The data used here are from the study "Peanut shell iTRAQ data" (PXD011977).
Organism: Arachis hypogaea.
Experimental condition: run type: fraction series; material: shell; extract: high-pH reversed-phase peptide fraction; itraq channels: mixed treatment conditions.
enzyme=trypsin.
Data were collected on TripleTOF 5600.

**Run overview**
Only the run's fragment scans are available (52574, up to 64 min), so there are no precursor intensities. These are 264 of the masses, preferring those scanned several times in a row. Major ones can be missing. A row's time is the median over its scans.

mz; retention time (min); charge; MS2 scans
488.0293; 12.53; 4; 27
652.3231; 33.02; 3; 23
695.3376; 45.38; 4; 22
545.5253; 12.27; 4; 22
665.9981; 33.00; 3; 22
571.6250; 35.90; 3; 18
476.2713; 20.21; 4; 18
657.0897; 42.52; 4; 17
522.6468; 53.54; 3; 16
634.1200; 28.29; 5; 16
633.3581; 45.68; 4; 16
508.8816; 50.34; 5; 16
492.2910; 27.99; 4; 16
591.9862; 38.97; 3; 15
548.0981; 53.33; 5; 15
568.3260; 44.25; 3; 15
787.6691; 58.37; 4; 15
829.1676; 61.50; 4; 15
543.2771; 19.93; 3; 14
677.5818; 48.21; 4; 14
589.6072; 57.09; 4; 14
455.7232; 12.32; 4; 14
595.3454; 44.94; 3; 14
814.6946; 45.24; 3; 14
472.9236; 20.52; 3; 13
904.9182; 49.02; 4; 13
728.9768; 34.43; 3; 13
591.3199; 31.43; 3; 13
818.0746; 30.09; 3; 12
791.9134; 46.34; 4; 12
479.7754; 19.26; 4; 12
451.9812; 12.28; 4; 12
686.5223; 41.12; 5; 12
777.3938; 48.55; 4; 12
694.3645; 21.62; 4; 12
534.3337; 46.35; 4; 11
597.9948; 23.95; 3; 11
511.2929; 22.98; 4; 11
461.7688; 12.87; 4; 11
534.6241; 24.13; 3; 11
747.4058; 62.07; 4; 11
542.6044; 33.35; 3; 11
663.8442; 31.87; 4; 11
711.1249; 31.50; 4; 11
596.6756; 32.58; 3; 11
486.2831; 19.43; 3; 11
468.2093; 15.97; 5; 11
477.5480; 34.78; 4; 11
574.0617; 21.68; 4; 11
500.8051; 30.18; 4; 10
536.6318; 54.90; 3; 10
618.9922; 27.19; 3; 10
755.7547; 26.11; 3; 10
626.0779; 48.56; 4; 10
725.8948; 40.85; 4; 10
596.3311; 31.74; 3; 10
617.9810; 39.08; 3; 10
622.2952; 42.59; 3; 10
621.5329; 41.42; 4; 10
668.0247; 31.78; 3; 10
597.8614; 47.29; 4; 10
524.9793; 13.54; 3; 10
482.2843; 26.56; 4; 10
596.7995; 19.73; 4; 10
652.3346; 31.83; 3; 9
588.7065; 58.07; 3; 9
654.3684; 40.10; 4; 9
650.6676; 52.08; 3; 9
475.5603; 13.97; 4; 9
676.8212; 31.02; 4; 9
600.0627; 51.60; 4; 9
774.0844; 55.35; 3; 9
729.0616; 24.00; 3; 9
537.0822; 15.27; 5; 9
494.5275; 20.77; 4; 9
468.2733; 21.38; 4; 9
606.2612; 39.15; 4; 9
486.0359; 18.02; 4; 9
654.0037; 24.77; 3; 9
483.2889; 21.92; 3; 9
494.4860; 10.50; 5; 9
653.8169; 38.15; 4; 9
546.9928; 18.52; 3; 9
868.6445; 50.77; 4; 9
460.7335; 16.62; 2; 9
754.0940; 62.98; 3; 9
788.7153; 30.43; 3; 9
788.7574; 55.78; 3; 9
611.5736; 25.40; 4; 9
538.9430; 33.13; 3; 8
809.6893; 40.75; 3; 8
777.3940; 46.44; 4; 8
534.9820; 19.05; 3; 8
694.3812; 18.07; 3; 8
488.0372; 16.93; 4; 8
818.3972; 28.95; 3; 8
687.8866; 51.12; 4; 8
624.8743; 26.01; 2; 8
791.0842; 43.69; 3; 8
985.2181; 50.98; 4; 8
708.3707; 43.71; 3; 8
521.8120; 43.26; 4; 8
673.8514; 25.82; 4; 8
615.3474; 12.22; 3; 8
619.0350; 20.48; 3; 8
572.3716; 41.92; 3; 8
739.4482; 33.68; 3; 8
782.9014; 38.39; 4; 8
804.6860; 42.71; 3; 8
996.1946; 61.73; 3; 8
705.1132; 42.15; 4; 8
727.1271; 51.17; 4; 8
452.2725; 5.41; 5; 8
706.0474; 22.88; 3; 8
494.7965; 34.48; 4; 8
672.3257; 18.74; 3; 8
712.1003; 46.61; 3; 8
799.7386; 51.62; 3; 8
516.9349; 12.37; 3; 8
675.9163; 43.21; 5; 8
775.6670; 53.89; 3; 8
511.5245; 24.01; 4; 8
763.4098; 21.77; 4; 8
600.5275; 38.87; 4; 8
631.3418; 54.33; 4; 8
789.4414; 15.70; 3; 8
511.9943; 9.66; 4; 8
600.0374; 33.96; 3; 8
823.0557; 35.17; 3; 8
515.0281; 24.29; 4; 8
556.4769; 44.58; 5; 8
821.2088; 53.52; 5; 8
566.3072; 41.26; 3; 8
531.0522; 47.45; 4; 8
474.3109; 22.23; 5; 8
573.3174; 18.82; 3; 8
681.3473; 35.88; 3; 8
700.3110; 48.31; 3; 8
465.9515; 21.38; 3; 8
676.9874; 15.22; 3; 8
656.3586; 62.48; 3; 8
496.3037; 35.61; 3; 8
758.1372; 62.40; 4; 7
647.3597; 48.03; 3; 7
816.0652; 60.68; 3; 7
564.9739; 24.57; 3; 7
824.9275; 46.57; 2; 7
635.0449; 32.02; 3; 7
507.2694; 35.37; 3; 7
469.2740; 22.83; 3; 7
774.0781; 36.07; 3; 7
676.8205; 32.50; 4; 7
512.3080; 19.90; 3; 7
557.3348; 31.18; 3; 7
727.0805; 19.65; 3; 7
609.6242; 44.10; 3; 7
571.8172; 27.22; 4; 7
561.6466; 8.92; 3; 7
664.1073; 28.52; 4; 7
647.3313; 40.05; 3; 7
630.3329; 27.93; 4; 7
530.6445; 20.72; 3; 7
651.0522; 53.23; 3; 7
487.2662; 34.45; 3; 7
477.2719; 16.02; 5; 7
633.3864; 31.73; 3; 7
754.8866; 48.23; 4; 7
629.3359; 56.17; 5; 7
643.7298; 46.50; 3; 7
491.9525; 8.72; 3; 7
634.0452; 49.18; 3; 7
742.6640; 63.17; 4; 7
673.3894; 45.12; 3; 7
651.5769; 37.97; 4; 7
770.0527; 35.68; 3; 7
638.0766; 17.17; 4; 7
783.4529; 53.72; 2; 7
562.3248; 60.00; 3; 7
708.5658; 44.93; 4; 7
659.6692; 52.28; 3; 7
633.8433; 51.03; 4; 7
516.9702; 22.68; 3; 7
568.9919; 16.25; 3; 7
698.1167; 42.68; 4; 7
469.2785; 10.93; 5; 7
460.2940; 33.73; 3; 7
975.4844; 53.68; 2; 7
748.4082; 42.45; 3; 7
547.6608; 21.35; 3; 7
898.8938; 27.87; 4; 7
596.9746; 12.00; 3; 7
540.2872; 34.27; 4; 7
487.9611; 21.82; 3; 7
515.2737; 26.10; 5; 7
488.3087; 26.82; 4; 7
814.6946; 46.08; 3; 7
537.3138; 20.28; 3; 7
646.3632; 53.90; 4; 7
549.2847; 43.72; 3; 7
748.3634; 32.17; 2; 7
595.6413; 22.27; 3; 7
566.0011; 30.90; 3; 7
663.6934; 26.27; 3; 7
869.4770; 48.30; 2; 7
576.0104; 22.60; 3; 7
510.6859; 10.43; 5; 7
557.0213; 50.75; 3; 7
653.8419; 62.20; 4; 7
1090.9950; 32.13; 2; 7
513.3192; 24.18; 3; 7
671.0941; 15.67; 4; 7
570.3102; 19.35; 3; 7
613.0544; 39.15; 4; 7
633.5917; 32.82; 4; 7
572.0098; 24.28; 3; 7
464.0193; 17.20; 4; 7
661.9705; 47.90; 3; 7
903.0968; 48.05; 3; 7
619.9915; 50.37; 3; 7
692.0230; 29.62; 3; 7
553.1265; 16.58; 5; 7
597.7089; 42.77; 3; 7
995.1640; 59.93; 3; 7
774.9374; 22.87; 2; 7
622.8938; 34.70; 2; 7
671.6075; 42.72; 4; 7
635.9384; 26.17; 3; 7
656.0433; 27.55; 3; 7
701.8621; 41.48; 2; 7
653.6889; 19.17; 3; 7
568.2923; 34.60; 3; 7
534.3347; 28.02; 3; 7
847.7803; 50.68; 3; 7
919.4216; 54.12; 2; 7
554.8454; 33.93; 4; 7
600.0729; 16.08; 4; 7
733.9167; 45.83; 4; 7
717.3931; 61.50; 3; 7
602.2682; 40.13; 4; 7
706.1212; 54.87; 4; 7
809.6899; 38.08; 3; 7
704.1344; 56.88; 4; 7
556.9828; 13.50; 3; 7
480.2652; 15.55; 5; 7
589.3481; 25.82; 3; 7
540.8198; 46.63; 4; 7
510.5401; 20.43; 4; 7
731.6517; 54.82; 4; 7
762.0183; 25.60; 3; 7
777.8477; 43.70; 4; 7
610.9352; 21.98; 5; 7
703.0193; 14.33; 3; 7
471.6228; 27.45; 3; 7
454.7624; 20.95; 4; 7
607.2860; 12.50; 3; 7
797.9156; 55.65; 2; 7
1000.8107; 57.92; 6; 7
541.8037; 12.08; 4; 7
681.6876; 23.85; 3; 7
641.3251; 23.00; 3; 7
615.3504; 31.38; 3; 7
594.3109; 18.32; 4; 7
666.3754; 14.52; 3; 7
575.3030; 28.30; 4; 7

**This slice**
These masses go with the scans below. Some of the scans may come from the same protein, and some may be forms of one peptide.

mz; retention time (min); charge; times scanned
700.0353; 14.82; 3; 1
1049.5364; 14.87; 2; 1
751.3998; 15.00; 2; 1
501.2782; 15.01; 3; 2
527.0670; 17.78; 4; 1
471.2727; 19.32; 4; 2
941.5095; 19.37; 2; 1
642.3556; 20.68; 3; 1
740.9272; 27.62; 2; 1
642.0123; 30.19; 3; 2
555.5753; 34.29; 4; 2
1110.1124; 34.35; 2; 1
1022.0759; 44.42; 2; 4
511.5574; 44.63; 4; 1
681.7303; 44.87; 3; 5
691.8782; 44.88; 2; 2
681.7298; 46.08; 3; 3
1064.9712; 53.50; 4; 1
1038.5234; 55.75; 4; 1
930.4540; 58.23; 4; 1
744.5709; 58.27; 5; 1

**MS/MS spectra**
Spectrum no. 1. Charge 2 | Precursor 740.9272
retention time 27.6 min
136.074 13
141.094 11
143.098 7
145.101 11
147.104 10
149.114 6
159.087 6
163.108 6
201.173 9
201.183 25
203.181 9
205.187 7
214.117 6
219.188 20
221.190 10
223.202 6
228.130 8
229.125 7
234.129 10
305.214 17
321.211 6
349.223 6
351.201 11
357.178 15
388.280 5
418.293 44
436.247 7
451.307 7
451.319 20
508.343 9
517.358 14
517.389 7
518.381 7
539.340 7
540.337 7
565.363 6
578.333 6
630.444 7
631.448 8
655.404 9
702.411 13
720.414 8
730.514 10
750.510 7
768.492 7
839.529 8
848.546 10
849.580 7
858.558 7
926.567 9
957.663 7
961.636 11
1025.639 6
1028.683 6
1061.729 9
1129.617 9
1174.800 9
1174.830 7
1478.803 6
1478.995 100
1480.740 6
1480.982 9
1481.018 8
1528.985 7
Best candidate: VQEVVSAIFGK[+304.2054] - 0.90
What each peak is: 228.130 b2; 305.214 intact tag; 357.178 b3; 451.319 y1; 508.343 y2; 655.404 y3; 768.492 y4; 839.529 y5; 926.567 y6; 1025.639 y7

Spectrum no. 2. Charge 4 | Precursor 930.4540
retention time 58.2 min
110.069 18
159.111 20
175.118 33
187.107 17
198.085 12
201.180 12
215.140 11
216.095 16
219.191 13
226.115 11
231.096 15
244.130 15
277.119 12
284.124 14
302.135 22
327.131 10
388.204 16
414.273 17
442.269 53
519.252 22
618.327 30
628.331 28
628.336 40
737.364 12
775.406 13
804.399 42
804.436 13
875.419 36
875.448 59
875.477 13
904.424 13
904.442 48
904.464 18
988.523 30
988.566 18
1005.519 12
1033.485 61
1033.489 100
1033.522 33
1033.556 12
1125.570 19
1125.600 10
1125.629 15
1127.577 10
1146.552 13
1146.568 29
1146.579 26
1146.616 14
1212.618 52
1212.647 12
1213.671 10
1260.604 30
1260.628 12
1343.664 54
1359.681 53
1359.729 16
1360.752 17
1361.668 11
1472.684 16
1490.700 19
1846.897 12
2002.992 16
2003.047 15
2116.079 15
Best candidate: [+304.2054]-HGEFEELNTEILGVSVDSVFSHLAWVQTDR - 0.99
What each peak is: 110.069 immonium H; 159.111 int. VS-CO; 175.118 y1; 187.107 int. VS; 231.096 int. TE; 244.130 int. GVS; 277.119 int. EF; 284.124 int. SVD-H2O; 302.135 int. SVD; 388.204 b4++; 414.273 a1; 442.269 b1; 519.252 y4; 618.327 y5; 628.336 b3; 775.406 b4; 804.399 y6; 875.448 y7; 904.442 b5; 988.523 y8; 1033.489 b6; 1125.570 y9; 1146.568 b7; 1212.618 y10; 1260.604 b8; 1343.664 b9-H2O; 1359.681 y11; 1361.668 b9; 1472.684 b10-H2O; 1490.700 b10; 1846.897 y16; 2002.992 y18; 2116.079 y19

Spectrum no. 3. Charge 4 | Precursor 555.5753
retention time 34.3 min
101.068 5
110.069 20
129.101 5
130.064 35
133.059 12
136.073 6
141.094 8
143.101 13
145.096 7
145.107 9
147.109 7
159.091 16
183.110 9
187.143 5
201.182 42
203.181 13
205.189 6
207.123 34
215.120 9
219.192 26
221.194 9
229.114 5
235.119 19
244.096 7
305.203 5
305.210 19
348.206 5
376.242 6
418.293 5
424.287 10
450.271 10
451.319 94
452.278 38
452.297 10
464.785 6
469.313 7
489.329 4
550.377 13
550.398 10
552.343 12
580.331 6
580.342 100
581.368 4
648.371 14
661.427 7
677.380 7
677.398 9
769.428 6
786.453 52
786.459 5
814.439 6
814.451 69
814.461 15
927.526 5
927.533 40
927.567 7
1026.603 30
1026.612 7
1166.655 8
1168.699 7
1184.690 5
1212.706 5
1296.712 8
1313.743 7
Best candidate: [+304.2054]-FQPHLVWTLDQVK[+304.2054] - 0.99
What each peak is: 110.069 immonium H; 159.091 immonium W; 207.123 int. PH-CO; 235.119 int. PH; 244.096 int. DQ; 305.210 intact tag; 348.206 int. PHL; 424.287 a1; 451.319 y1; 452.278 b1; 550.377 y2; 552.343 a2; 580.342 b2; 648.371 b8-H2O++; 661.427 y3-NH3; 677.398 b3; 786.459 a4; 814.451 b4; 927.533 b5; 1026.603 b6; 1184.690 a7; 1212.706 b7; 1296.712 b8-NH3; 1313.743 b8

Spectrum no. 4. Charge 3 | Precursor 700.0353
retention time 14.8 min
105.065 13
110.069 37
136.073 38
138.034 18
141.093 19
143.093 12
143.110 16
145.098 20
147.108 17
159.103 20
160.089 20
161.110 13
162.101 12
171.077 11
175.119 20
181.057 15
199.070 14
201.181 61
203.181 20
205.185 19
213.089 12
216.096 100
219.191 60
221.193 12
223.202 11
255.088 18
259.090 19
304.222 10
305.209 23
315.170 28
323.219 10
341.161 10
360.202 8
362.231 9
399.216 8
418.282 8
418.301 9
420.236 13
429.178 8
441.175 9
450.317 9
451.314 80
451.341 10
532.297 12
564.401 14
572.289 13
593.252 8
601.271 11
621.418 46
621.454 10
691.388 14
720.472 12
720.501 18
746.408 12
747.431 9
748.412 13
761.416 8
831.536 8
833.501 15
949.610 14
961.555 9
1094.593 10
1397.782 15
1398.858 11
Best candidate: SQVFSTAADNQTQVGIK[+304.2054] - 0.90
What each peak is: 199.070 b2-NH3; 216.096 b2; 315.170 b3; 451.314 y1; 564.401 y2; 621.418 y3; 720.501 y4; 831.536 y5-NH3; 949.610 y6

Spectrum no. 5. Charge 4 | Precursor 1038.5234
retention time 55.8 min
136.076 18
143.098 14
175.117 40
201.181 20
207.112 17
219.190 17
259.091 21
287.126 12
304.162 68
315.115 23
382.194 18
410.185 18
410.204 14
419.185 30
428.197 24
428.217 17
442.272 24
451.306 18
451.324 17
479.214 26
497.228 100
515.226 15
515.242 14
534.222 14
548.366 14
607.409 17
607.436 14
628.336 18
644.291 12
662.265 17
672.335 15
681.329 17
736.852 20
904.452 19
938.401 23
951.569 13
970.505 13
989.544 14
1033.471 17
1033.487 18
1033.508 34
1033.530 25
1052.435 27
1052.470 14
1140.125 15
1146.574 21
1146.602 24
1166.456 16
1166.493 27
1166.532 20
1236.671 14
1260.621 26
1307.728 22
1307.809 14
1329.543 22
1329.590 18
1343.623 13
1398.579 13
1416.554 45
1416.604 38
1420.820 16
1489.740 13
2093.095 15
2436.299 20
Against scan 2, the neutral mass is about 432.28 Da heavier. Recurring here: that scan's b1, b3, b5, b6, b7 and b8. Shifted by that mass: that scan's y1 to 607.409 (y2 here), y7 to 1307.728 (y8 here), y8 to 1420.820 (y9 here).
Best candidate: [+304.2054]-HGEFEELNTEILGVSVDSVFSHLAWVQTDRK[+304.2054] - 0.99
What each peak is: 442.272 b1; 451.324 y1; 607.409 y2; 628.336 b3; 672.335 b9-H2O++; 681.329 b9++; 736.852 b10-H2O++; 904.452 b5; 951.569 y5; 989.544 y14++; 1033.487 b6; 1140.125 y17++; 1146.574 b7; 1260.621 b8; 1307.728 y8; 1420.820 y9; 2093.095 y15

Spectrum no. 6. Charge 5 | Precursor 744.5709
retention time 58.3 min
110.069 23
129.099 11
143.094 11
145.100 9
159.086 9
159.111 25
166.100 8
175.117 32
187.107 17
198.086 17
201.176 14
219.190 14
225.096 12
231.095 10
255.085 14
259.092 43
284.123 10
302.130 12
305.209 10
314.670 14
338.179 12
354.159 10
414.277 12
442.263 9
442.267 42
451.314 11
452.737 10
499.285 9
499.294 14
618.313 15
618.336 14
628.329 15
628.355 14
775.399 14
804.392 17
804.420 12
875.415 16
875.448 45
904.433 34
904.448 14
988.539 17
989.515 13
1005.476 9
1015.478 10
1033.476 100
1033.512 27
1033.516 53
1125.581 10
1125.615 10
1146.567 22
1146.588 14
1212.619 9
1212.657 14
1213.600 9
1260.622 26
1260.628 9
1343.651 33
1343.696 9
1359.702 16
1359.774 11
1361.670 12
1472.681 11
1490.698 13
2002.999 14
Same neutral mass as scan 2, in a different charge state and at about the same time. The peaks in common include that scan's y5, y6, y7, y8, y9, y10, y11 and y18.
Best candidate: [+304.2054]-HGEFEELNTEILGVSVDSVFSHLAWVQTDR - 0.99
What each peak is: 110.069 immonium H; 159.111 int. VS-CO; 175.117 y1; 187.107 int. VS; 225.096 int. SH; 259.092 int. EE; 314.670 b3++; 414.277 a1; 442.267 b1; 499.294 b2; 618.313 y5; 628.329 b3; 775.399 b4; 804.392 y6; 875.448 y7; 904.448 b5; 988.539 y8; 1015.478 b6-H2O; 1033.476 b6; 1125.581 y9; 1146.567 b7; 1212.619 y10; 1260.622 b8; 1343.651 b9-H2O; 1343.696 y24++; 1359.702 y11; 1361.670 b9; 1472.681 b10-H2O; 1490.698 b10; 2002.999 y18

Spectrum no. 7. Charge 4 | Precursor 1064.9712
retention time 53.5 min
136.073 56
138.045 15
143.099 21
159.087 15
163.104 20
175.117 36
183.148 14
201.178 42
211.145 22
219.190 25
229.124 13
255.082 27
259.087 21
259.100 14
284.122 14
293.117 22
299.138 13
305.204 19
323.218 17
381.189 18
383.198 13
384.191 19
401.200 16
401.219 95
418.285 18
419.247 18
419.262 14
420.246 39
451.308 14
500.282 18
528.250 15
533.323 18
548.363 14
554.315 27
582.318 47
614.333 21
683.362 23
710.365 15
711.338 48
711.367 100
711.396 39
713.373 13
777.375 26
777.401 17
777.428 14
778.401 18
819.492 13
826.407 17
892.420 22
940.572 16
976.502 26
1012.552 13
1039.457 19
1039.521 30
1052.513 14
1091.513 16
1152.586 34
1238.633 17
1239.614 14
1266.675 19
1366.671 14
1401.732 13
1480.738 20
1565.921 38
Best candidate: [+304.2054]-NYEPPANFYYEVN[+0.9840]DDSPIVQDDVN[+0.9840]LFDYNVPER - 0.40 or [+304.2054]-NYEPPAN[+0.9840]FYYEVNDDSPIVQDDVN[+0.9840]LFDYNVPER - 0.20 or [+304.2054]-NYEPPANFYYEVNDDSPIVQ[+0.9840]DDVN[+0.9840]LFDYNVPER - 0.15 or [+304.2054]-NYEPPANFYYEVN[+0.9840]DDSPIVQDDVNLFDYNVPER isolated at M+1 - 0.05
What each peak is, assuming the first: 136.073 immonium Y; 175.117 y1; 383.198 y3-H2O; 384.191 y3-NH3; 401.219 y3; 419.262 b1; 500.282 y4; 554.315 a2; 582.318 b2; 614.333 y5; 683.362 a3; 711.367 b3; 777.401 y6; 892.420 y7; 976.502 b6; 1052.513 y18-NH3++; 1152.586 y9; 1366.671 y11

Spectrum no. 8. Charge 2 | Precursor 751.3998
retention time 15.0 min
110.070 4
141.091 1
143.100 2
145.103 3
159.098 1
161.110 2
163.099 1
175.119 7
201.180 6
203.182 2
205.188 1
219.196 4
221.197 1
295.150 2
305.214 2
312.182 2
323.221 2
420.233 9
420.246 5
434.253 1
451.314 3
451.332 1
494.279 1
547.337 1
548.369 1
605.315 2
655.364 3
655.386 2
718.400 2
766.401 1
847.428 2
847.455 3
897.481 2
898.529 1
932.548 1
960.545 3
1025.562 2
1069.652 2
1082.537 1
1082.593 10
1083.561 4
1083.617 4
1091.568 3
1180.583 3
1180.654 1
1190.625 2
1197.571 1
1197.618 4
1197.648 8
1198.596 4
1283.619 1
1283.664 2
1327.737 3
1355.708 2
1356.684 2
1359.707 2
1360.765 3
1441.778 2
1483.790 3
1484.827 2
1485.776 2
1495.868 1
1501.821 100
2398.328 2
Best candidate: [+304.2054]-DGQLELMVHR - 0.50 or [+304.2054]-DGQIELMVHR - 0.50
The sequence fits with Ile and with Leu.
What each peak is, assuming the first: 110.070 immonium H; 175.119 y1; 295.150 y2-NH3; 305.214 intact tag; 312.182 y2; 420.233 b1; 605.315 b3; 655.364 y5; 718.400 b4; 766.401 y6-H2O; 847.455 b5; 897.481 y7; 960.545 b6; 1025.562 y8; 1082.593 y9; 1091.568 b7; 1190.625 b8

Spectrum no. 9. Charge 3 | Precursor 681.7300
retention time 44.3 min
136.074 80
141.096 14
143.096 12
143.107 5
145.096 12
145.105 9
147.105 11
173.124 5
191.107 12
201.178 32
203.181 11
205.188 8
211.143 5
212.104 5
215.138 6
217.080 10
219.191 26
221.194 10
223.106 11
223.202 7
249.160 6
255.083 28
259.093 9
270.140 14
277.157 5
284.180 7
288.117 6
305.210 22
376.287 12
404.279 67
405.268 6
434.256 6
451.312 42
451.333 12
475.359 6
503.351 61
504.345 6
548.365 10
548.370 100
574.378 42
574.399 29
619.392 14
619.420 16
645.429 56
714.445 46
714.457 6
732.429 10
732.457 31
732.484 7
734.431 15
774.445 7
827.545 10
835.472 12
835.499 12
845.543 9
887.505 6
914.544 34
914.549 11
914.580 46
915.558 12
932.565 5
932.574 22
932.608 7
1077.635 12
Best candidate: [+304.2054]-VVAASLSYLTDAPK[+304.2054] - 0.99
What each peak is: 136.074 immonium Y; 215.138 int. LT; 217.080 int. TD; 249.160 int. YL-CO; 277.157 int. YL; 288.117 int. TDA; 305.210 intact tag; 376.287 a1; 404.279 b1; 451.312 y1; 475.359 a2; 503.351 b2; 548.370 y2; 574.378 b3; 619.420 y3; 645.429 b4; 714.445 b5-H2O; 732.457 b5; 734.431 y4; 827.545 b6-H2O; 835.472 y5; 845.543 b6; 914.549 b7-H2O; 915.558 b7-H2O iso1; 932.574 b7; 1077.635 b8-H2O

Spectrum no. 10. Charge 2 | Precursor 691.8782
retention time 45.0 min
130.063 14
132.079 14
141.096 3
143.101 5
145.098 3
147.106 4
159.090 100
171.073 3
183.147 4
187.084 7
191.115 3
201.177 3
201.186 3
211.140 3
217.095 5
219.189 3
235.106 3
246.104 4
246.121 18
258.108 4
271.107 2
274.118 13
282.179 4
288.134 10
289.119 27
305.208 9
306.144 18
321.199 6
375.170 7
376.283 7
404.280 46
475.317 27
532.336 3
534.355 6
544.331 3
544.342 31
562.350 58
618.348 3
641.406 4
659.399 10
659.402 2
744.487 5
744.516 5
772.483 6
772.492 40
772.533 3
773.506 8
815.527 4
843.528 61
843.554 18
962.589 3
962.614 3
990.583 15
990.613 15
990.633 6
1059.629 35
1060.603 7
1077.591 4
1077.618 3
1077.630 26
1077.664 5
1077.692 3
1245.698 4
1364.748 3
Best candidate: [+304.2054]-VASPIAFSWT - 0.99
What each peak is: 159.090 immonium W; 217.095 int. FS-H2O; 235.106 int. FS; 246.121 int. SW-CO; 274.118 int. SW; 282.179 int. PIA; 288.134 y2-H2O; 306.144 y2; 375.170 y3-H2O; 376.283 a1; 404.280 b1; 475.317 b2; 534.355 a3; 544.342 b3-H2O; 562.350 b3; 659.402 b4; 744.487 a5; 772.483 b5; 815.527 a6; 843.528 b6; 990.583 b7; 1077.630 b8; 1245.698 b9-H2O

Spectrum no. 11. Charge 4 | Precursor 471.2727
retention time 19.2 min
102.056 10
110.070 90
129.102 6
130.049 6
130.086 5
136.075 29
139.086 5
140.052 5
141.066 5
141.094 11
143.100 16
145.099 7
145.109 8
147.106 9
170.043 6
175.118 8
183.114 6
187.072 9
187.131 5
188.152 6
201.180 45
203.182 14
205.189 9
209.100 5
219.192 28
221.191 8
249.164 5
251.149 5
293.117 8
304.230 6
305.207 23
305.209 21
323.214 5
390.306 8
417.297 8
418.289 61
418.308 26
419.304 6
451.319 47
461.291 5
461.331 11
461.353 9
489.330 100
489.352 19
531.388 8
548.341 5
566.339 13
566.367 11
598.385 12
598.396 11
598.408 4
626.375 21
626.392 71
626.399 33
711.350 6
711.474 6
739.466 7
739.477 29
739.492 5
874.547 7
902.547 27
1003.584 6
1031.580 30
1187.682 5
Best candidate: [+304.2054]-LAHLYEVGEDK[+304.2054] - 0.99
What each peak is: 102.056 immonium E; 110.070 immonium H; 136.075 immonium Y; 187.072 int. GE; 251.149 int. HL; 390.306 a1; 418.289 b1; 451.319 y1; 461.331 a2; 489.330 b2; 548.341 y2-H2O; 566.339 y2; 598.396 a3; 626.392 b3; 739.477 b4; 874.547 a5; 902.547 b5; 1003.584 a6; 1031.580 b6; 1187.682 b8

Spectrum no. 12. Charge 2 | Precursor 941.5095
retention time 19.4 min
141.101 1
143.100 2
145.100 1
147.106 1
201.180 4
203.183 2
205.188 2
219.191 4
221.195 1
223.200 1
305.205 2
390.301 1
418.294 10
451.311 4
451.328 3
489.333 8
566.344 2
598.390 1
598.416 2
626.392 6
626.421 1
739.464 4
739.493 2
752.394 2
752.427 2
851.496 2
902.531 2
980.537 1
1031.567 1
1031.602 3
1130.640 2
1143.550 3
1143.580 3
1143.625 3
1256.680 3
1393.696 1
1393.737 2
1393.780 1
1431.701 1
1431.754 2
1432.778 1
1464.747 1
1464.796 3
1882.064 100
Same neutral mass as scan 11, at another charge and at about the same time. Shared peaks include that scan's b1, b2, b3, b4, b5, b6, y1 and y2.
Best candidate: [+304.2054]-LAHLYEVGEDK[+304.2054] - 0.99
What each peak is: 390.301 a1; 418.294 b1; 451.311 y1; 489.333 b2; 566.344 y2; 598.390 a3; 626.392 b3; 739.464 b4; 902.531 b5; 980.537 y6; 1031.567 b6; 1130.640 b7; 1143.580 y7; 1256.680 y8; 1393.737 y9; 1431.754 b10; 1464.747 y10

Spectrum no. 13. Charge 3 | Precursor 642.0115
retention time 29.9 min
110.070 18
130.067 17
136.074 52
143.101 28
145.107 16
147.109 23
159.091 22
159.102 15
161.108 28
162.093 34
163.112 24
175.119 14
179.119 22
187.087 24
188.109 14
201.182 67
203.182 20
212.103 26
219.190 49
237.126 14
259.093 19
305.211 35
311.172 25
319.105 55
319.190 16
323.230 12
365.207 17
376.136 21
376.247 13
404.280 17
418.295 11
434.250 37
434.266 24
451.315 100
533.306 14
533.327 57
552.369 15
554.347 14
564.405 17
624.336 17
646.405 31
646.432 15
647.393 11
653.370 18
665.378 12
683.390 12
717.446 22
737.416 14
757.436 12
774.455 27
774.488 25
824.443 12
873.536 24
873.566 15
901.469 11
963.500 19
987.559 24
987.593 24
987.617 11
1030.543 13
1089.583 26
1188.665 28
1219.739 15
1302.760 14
Best candidate: unassigned

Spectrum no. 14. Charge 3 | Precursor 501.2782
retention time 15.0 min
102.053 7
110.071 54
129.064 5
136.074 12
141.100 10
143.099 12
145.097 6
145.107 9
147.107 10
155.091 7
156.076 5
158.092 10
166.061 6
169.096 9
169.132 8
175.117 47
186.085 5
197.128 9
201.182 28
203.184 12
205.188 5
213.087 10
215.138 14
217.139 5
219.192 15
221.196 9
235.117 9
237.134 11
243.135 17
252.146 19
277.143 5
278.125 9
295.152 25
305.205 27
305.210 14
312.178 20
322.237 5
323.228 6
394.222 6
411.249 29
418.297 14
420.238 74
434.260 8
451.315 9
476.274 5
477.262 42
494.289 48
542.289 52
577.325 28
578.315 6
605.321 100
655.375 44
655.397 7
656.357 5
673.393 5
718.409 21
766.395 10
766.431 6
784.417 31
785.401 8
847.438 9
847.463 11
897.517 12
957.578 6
Best candidate: [+304.2054]-DGQLELMVHR - 0.50 or [+304.2054]-DGQIELMVHR - 0.50
The sequence fits with Ile and with Leu.
What each peak is, assuming the first: 110.071 immonium H; 158.092 y1-NH3; 175.117 y1; 215.138 int. LE-CO; 237.134 int. VH; 243.135 int. LE; 295.152 y2-NH3; 312.178 y2; 394.222 y3-NH3; 411.249 y3; 420.238 b1; 477.262 b2; 542.289 y4; 577.325 a3; 605.321 b3; 655.375 y5; 718.409 b4; 766.395 y6-H2O; 784.417 y6; 847.438 b5

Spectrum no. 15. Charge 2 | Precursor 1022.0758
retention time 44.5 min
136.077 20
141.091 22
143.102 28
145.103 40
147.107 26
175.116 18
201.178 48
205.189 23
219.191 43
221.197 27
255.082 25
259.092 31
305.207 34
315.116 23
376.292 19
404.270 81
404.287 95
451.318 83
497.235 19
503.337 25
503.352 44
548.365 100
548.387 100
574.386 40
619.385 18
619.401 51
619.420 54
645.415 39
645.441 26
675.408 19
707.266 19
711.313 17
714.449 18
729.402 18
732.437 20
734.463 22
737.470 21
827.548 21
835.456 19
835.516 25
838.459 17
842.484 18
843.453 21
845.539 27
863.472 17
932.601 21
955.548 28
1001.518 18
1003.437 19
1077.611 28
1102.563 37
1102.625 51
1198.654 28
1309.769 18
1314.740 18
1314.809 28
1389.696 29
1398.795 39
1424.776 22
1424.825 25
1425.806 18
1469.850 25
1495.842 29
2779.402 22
The same neutral mass as scan 9, at another charge and at about the same time. The peaks in common include scan 9's b1, b2, b3, b4, b6, y1 and y2.
Best candidate: [+304.2054]-VVAASLSYLTDAPK[+304.2054] - 0.99
What each peak is: 136.077 immonium Y; 376.292 a1; 404.287 b1; 451.318 y1; 503.352 b2; 548.365 y2; 574.386 b3; 619.401 y3; 645.415 b4; 714.449 b5-H2O; 845.539 b6; 1077.611 b8-H2O; 1198.654 y8; 1309.769 b10; 1398.795 y10; 1424.776 b11; 1495.842 b12

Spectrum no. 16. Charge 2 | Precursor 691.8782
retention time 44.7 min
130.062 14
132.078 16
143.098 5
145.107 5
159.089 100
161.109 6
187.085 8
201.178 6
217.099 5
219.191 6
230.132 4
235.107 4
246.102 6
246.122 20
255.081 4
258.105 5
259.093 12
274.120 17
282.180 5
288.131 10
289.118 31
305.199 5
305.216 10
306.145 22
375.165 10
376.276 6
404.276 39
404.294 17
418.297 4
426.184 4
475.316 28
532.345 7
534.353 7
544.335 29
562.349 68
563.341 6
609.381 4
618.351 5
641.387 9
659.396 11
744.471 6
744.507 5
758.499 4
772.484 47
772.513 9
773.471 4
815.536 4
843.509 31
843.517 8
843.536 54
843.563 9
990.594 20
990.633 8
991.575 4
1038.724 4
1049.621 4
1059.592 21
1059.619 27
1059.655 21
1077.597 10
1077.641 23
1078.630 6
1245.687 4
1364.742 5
Same precursor as scan 10 and at about the same time. Recurring here: scan 10's b2, b3, b4, b5, b6, b7, b8 and y2.
Best candidate: [+304.2054]-VASPIAFSWT - 0.99
What each peak is: 159.089 immonium W; 235.107 int. FS; 246.122 int. SW-CO; 274.120 int. SW; 282.180 int. PIA; 288.131 y2-H2O; 306.145 y2; 375.165 y3-H2O; 404.276 b1; 475.316 b2; 534.353 a3; 544.335 b3-H2O; 562.349 b3; 641.387 b4-H2O; 659.396 b4; 772.484 b5; 843.517 b6; 990.594 b7; 1049.621 a8; 1059.619 b8-H2O; 1077.641 b8; 1245.687 b9-H2O

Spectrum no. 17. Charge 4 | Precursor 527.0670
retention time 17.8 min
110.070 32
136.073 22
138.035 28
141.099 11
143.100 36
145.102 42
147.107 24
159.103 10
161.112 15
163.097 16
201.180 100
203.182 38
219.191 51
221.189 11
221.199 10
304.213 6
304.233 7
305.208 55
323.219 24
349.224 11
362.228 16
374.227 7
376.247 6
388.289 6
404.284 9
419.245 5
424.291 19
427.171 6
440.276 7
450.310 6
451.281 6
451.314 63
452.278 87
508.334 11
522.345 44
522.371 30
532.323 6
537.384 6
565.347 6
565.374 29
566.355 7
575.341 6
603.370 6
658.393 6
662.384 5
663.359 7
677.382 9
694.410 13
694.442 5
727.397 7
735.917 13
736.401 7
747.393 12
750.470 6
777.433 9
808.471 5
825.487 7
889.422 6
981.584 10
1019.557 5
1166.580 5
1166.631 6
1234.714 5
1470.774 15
Best candidate: [+304.2054]-FLENK[+304.2054]DDIAK[+304.2054] - 0.99
What each peak is: 424.291 a1; 451.314 y1; 452.278 b1; 522.345 y2; 565.374 b2; 662.384 int. NK[+304.2054]D; 663.359 int. K[+304.2054]DD; 694.410 b3; 727.397 b7-NH3++; 735.917 b7++; 750.470 y4

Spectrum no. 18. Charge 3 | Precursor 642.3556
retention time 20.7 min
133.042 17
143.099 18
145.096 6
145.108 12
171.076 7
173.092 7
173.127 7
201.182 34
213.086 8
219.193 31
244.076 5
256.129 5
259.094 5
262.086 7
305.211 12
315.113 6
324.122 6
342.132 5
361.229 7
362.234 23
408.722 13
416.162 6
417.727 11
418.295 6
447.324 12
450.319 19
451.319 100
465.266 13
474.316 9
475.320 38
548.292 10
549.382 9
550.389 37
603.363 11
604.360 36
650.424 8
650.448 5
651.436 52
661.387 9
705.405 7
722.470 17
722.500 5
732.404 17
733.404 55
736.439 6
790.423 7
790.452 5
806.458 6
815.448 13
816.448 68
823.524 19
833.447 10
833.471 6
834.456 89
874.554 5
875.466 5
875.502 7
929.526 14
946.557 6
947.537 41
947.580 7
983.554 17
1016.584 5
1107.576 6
Best candidate: [+304.2054]-AN[+0.9840]ITQ[+0.9840]LC[+57.0215]PNRK[+304.2054] - 0.75 or [+304.2054]-AN[+0.9840]ITQLC[+57.0215]PNRK[+304.2054] isolated at M+1 - 0.15
A deamidated peptide is hard to tell from a heavier isotope of the unmodified one.
What each peak is, assuming the first: 133.042 immonium C(cam); 305.211 intact tag; 361.229 y3++; 451.319 y1; 604.360 b3; 705.405 b4; 806.458 a5; 816.448 b5-H2O; 834.456 b5; 929.526 b6-H2O; 947.537 b6; 1107.576 b7

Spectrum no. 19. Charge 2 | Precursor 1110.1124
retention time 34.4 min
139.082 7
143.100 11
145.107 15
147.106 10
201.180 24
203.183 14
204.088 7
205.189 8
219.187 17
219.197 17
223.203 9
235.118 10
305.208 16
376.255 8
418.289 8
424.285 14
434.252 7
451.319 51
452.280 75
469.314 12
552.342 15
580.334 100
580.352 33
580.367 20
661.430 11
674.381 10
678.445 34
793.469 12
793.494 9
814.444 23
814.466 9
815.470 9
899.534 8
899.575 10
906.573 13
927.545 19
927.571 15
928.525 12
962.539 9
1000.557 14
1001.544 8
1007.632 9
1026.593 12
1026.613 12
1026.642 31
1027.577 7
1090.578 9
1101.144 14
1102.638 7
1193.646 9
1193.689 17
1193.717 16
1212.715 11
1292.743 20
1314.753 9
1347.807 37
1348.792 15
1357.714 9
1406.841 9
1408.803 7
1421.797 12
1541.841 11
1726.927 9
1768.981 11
Same neutral mass as scan 3, at another charge and at about the same time. Shared peaks include that scan's b1, b2, b4, b5, b6 and y1.
Best candidate: [+304.2054]-FQPHLVWTLDQVK[+304.2054] - 0.99
What each peak is: 235.118 int. PH; 424.285 a1; 451.319 y1; 452.280 b1; 552.342 a2; 580.334 b2; 661.430 y3-NH3; 678.445 y3; 793.469 y4; 814.444 b4; 899.534 a5; 906.573 y5; 927.545 b5; 1026.613 b6; 1101.144 parent-H2O++; 1193.689 y7; 1292.743 y8; 1408.803 b9-H2O; 1541.841 b10; 1768.981 b12

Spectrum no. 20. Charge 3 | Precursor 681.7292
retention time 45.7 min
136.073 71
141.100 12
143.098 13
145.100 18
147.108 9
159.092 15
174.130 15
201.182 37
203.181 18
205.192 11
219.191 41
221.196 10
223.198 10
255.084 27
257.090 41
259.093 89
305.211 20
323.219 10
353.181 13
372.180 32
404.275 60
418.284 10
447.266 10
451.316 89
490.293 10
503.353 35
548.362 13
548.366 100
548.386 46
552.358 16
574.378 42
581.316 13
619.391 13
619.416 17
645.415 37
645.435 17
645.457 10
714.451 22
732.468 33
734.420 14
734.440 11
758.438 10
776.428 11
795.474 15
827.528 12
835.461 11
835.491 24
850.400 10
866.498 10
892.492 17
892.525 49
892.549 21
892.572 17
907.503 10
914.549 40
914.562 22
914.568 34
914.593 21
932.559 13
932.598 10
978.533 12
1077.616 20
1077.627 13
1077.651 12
Same precursor as scan 9. Recurring here: scan 9's b4, b5, b7, y1, y2, y3, y4 and y5.
Best candidate: [+304.2054]-VVAASLSYLTDAPK[+304.2054] - 0.99
What each peak is: 136.073 immonium Y; 305.211 intact tag; 404.275 b1; 451.316 y1; 503.353 b2; 548.366 y2; 574.378 b3; 619.416 y3; 645.415 b4; 714.451 b5-H2O; 732.468 b5; 734.440 y4; 827.528 b6-H2O; 835.491 y5; 914.562 b7-H2O; 932.559 b7; 1077.627 b8-H2O

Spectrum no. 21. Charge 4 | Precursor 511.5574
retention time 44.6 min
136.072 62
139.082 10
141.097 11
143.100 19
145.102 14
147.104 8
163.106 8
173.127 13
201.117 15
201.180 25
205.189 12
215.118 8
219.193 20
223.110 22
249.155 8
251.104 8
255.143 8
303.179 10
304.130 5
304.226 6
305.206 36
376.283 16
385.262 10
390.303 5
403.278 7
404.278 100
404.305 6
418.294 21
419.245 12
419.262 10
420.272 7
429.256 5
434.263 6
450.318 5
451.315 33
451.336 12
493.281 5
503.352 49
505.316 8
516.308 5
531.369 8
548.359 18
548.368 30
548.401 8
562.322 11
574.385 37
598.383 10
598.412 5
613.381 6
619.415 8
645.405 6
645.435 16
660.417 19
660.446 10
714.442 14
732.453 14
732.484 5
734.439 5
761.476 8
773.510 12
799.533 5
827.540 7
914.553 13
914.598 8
The same neutral mass as scan 9, at another charge and at about the same time. Shared peaks include that scan's b2, b3, b4, b5, y1, y2, y3 and y4.
Best candidate: [+304.2054]-VVAASLSYLTDAPK[+304.2054] - 0.99
What each peak is: 376.283 a1; 404.278 b1; 451.315 y1; 503.352 b2; 548.368 y2; 574.385 b3; 619.415 y3; 645.435 b4; 714.442 b5-H2O; 732.453 b5; 734.439 y4; 827.540 b6-H2O; 914.553 b7-H2O

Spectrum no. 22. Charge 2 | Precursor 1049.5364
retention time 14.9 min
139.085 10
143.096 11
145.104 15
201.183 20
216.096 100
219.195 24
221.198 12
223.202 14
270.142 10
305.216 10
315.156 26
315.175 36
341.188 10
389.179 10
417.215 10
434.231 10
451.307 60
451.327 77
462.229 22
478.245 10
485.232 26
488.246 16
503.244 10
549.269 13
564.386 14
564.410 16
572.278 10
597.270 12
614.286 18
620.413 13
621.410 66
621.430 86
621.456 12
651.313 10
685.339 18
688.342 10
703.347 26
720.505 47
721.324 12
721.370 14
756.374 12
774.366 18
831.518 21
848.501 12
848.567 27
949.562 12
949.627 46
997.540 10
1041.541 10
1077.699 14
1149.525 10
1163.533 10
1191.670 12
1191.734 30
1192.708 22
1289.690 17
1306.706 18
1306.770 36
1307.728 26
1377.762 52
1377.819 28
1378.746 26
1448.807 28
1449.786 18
The same neutral mass as scan 4, at another charge and at about the same time. Shared peaks include that scan's b2, y2, y3 and y4.
Best candidate: SQVFSTAADNQTQVGIK[+304.2054] - 0.99
What each peak is: 216.096 b2; 305.216 intact tag; 451.327 y1; 462.229 b4; 549.269 b5; 564.410 y2; 621.430 y3; 703.347 b7-H2O; 720.505 y4; 774.366 b8-H2O; 831.518 y5-NH3; 848.567 y5; 997.540 y16-NH3++; 1149.525 b11; 1289.690 y9-NH3; 1306.706 y9; 1377.762 y10; 1448.807 y11

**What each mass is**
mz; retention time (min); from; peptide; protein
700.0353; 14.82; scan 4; SQVFSTAADNQTQVGIK[+304.2054]; Heat shock 70 kDa protein, mitochondrial (A0A445BAR6)
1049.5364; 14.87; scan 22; SQVFSTAADNQTQVGIK[+304.2054]; Heat shock 70 kDa protein, mitochondrial (A0A445BAR6)
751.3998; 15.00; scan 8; [+304.2054]-DGQLELMVHR (I or L uncertain); Alpha-mannosidase (A0A444XWI3)
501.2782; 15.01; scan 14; [+304.2054]-DGQLELMVHR (I or L uncertain); Alpha-mannosidase (A0A444XWI3)
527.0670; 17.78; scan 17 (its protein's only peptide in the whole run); [+304.2054]-FLENK[+304.2054]DDIAK[+304.2054]; Glutathione synthetase (A0A444YK58) (rests on one peptide)
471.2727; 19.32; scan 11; [+304.2054]-LAHLYEVGEDK[+304.2054]; Alpha-mannosidase (A0A444XWI3)
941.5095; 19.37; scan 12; [+304.2054]-LAHLYEVGEDK[+304.2054]; Alpha-mannosidase (A0A444XWI3)
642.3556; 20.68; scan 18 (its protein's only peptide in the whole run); [+304.2054]-AN[+0.9840]ITQ[+0.9840]LC[+57.0215]PNRK[+304.2054] (uncertain); Gnk2-homologous domain-containing protein (A0A444XVI9) (rests on one peptide)
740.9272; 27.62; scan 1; VQEVVSAIFGK[+304.2054]; Heat shock 70 kDa protein, mitochondrial (A0A445BAR6)
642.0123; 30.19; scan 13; not assigned; -
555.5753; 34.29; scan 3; [+304.2054]-FQPHLVWTLDQVK[+304.2054]; Sulfurtransferase (A0A444Y0H7)
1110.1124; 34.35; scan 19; [+304.2054]-FQPHLVWTLDQVK[+304.2054]; Sulfurtransferase (A0A444Y0H7)
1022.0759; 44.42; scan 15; [+304.2054]-VVAASLSYLTDAPK[+304.2054]; Alpha-mannosidase (A0A444XWI3)
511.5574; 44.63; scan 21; [+304.2054]-VVAASLSYLTDAPK[+304.2054]; Alpha-mannosidase (A0A444XWI3)
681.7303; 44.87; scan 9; [+304.2054]-VVAASLSYLTDAPK[+304.2054]; Alpha-mannosidase (A0A444XWI3)
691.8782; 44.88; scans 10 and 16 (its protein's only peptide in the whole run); [+304.2054]-VASPIAFSWT; Subtilisin-like protease SBT1.7 (A0A444YW37) (rests on one peptide)
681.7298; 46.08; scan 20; [+304.2054]-VVAASLSYLTDAPK[+304.2054]; Alpha-mannosidase (A0A444XWI3)
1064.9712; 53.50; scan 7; [+304.2054]-NYEPPANFYYEVN[+0.9840]DDSPIVQDDVN[+0.9840]LFDYNVPER (only a guess); Alpha-mannosidase (A0A444XWI3), if the peptide is right
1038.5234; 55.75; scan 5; [+304.2054]-HGEFEELNTEILGVSVDSVFSHLAWVQTDRK[+304.2054]; thioredoxin-dependent peroxiredoxin (A0A445CRH1)
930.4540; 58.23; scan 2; [+304.2054]-HGEFEELNTEILGVSVDSVFSHLAWVQTDR; thioredoxin-dependent peroxiredoxin (A0A445CRH1)
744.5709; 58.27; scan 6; [+304.2054]-HGEFEELNTEILGVSVDSVFSHLAWVQTDR; thioredoxin-dependent peroxiredoxin (A0A445CRH1)

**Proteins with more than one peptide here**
- Scans 1, 4 and 22: 2 peptides of Heat shock 70 kDa protein, mitochondrial (Ahy_A10g050887, A0A445BAR6). These scans cover residues 389-399 and 463-479 of its 1949 residues.
- Scans 2, 5 and 6: 2 peptides of thioredoxin-dependent peroxiredoxin (Ahy_A06g028677, A0A445CRH1). These scans cover residues 131-161 of its 267 residues.
- Scans 8, 9, 11, 12, 14, 15, 20 and 21: 3 peptides of Alpha-mannosidase (Ahy_B08g089041, A0A444XWI3). These scans cover residues 488-501, 846-855 and 962-972 of its 1055 residues. Scan 7 may belong here too.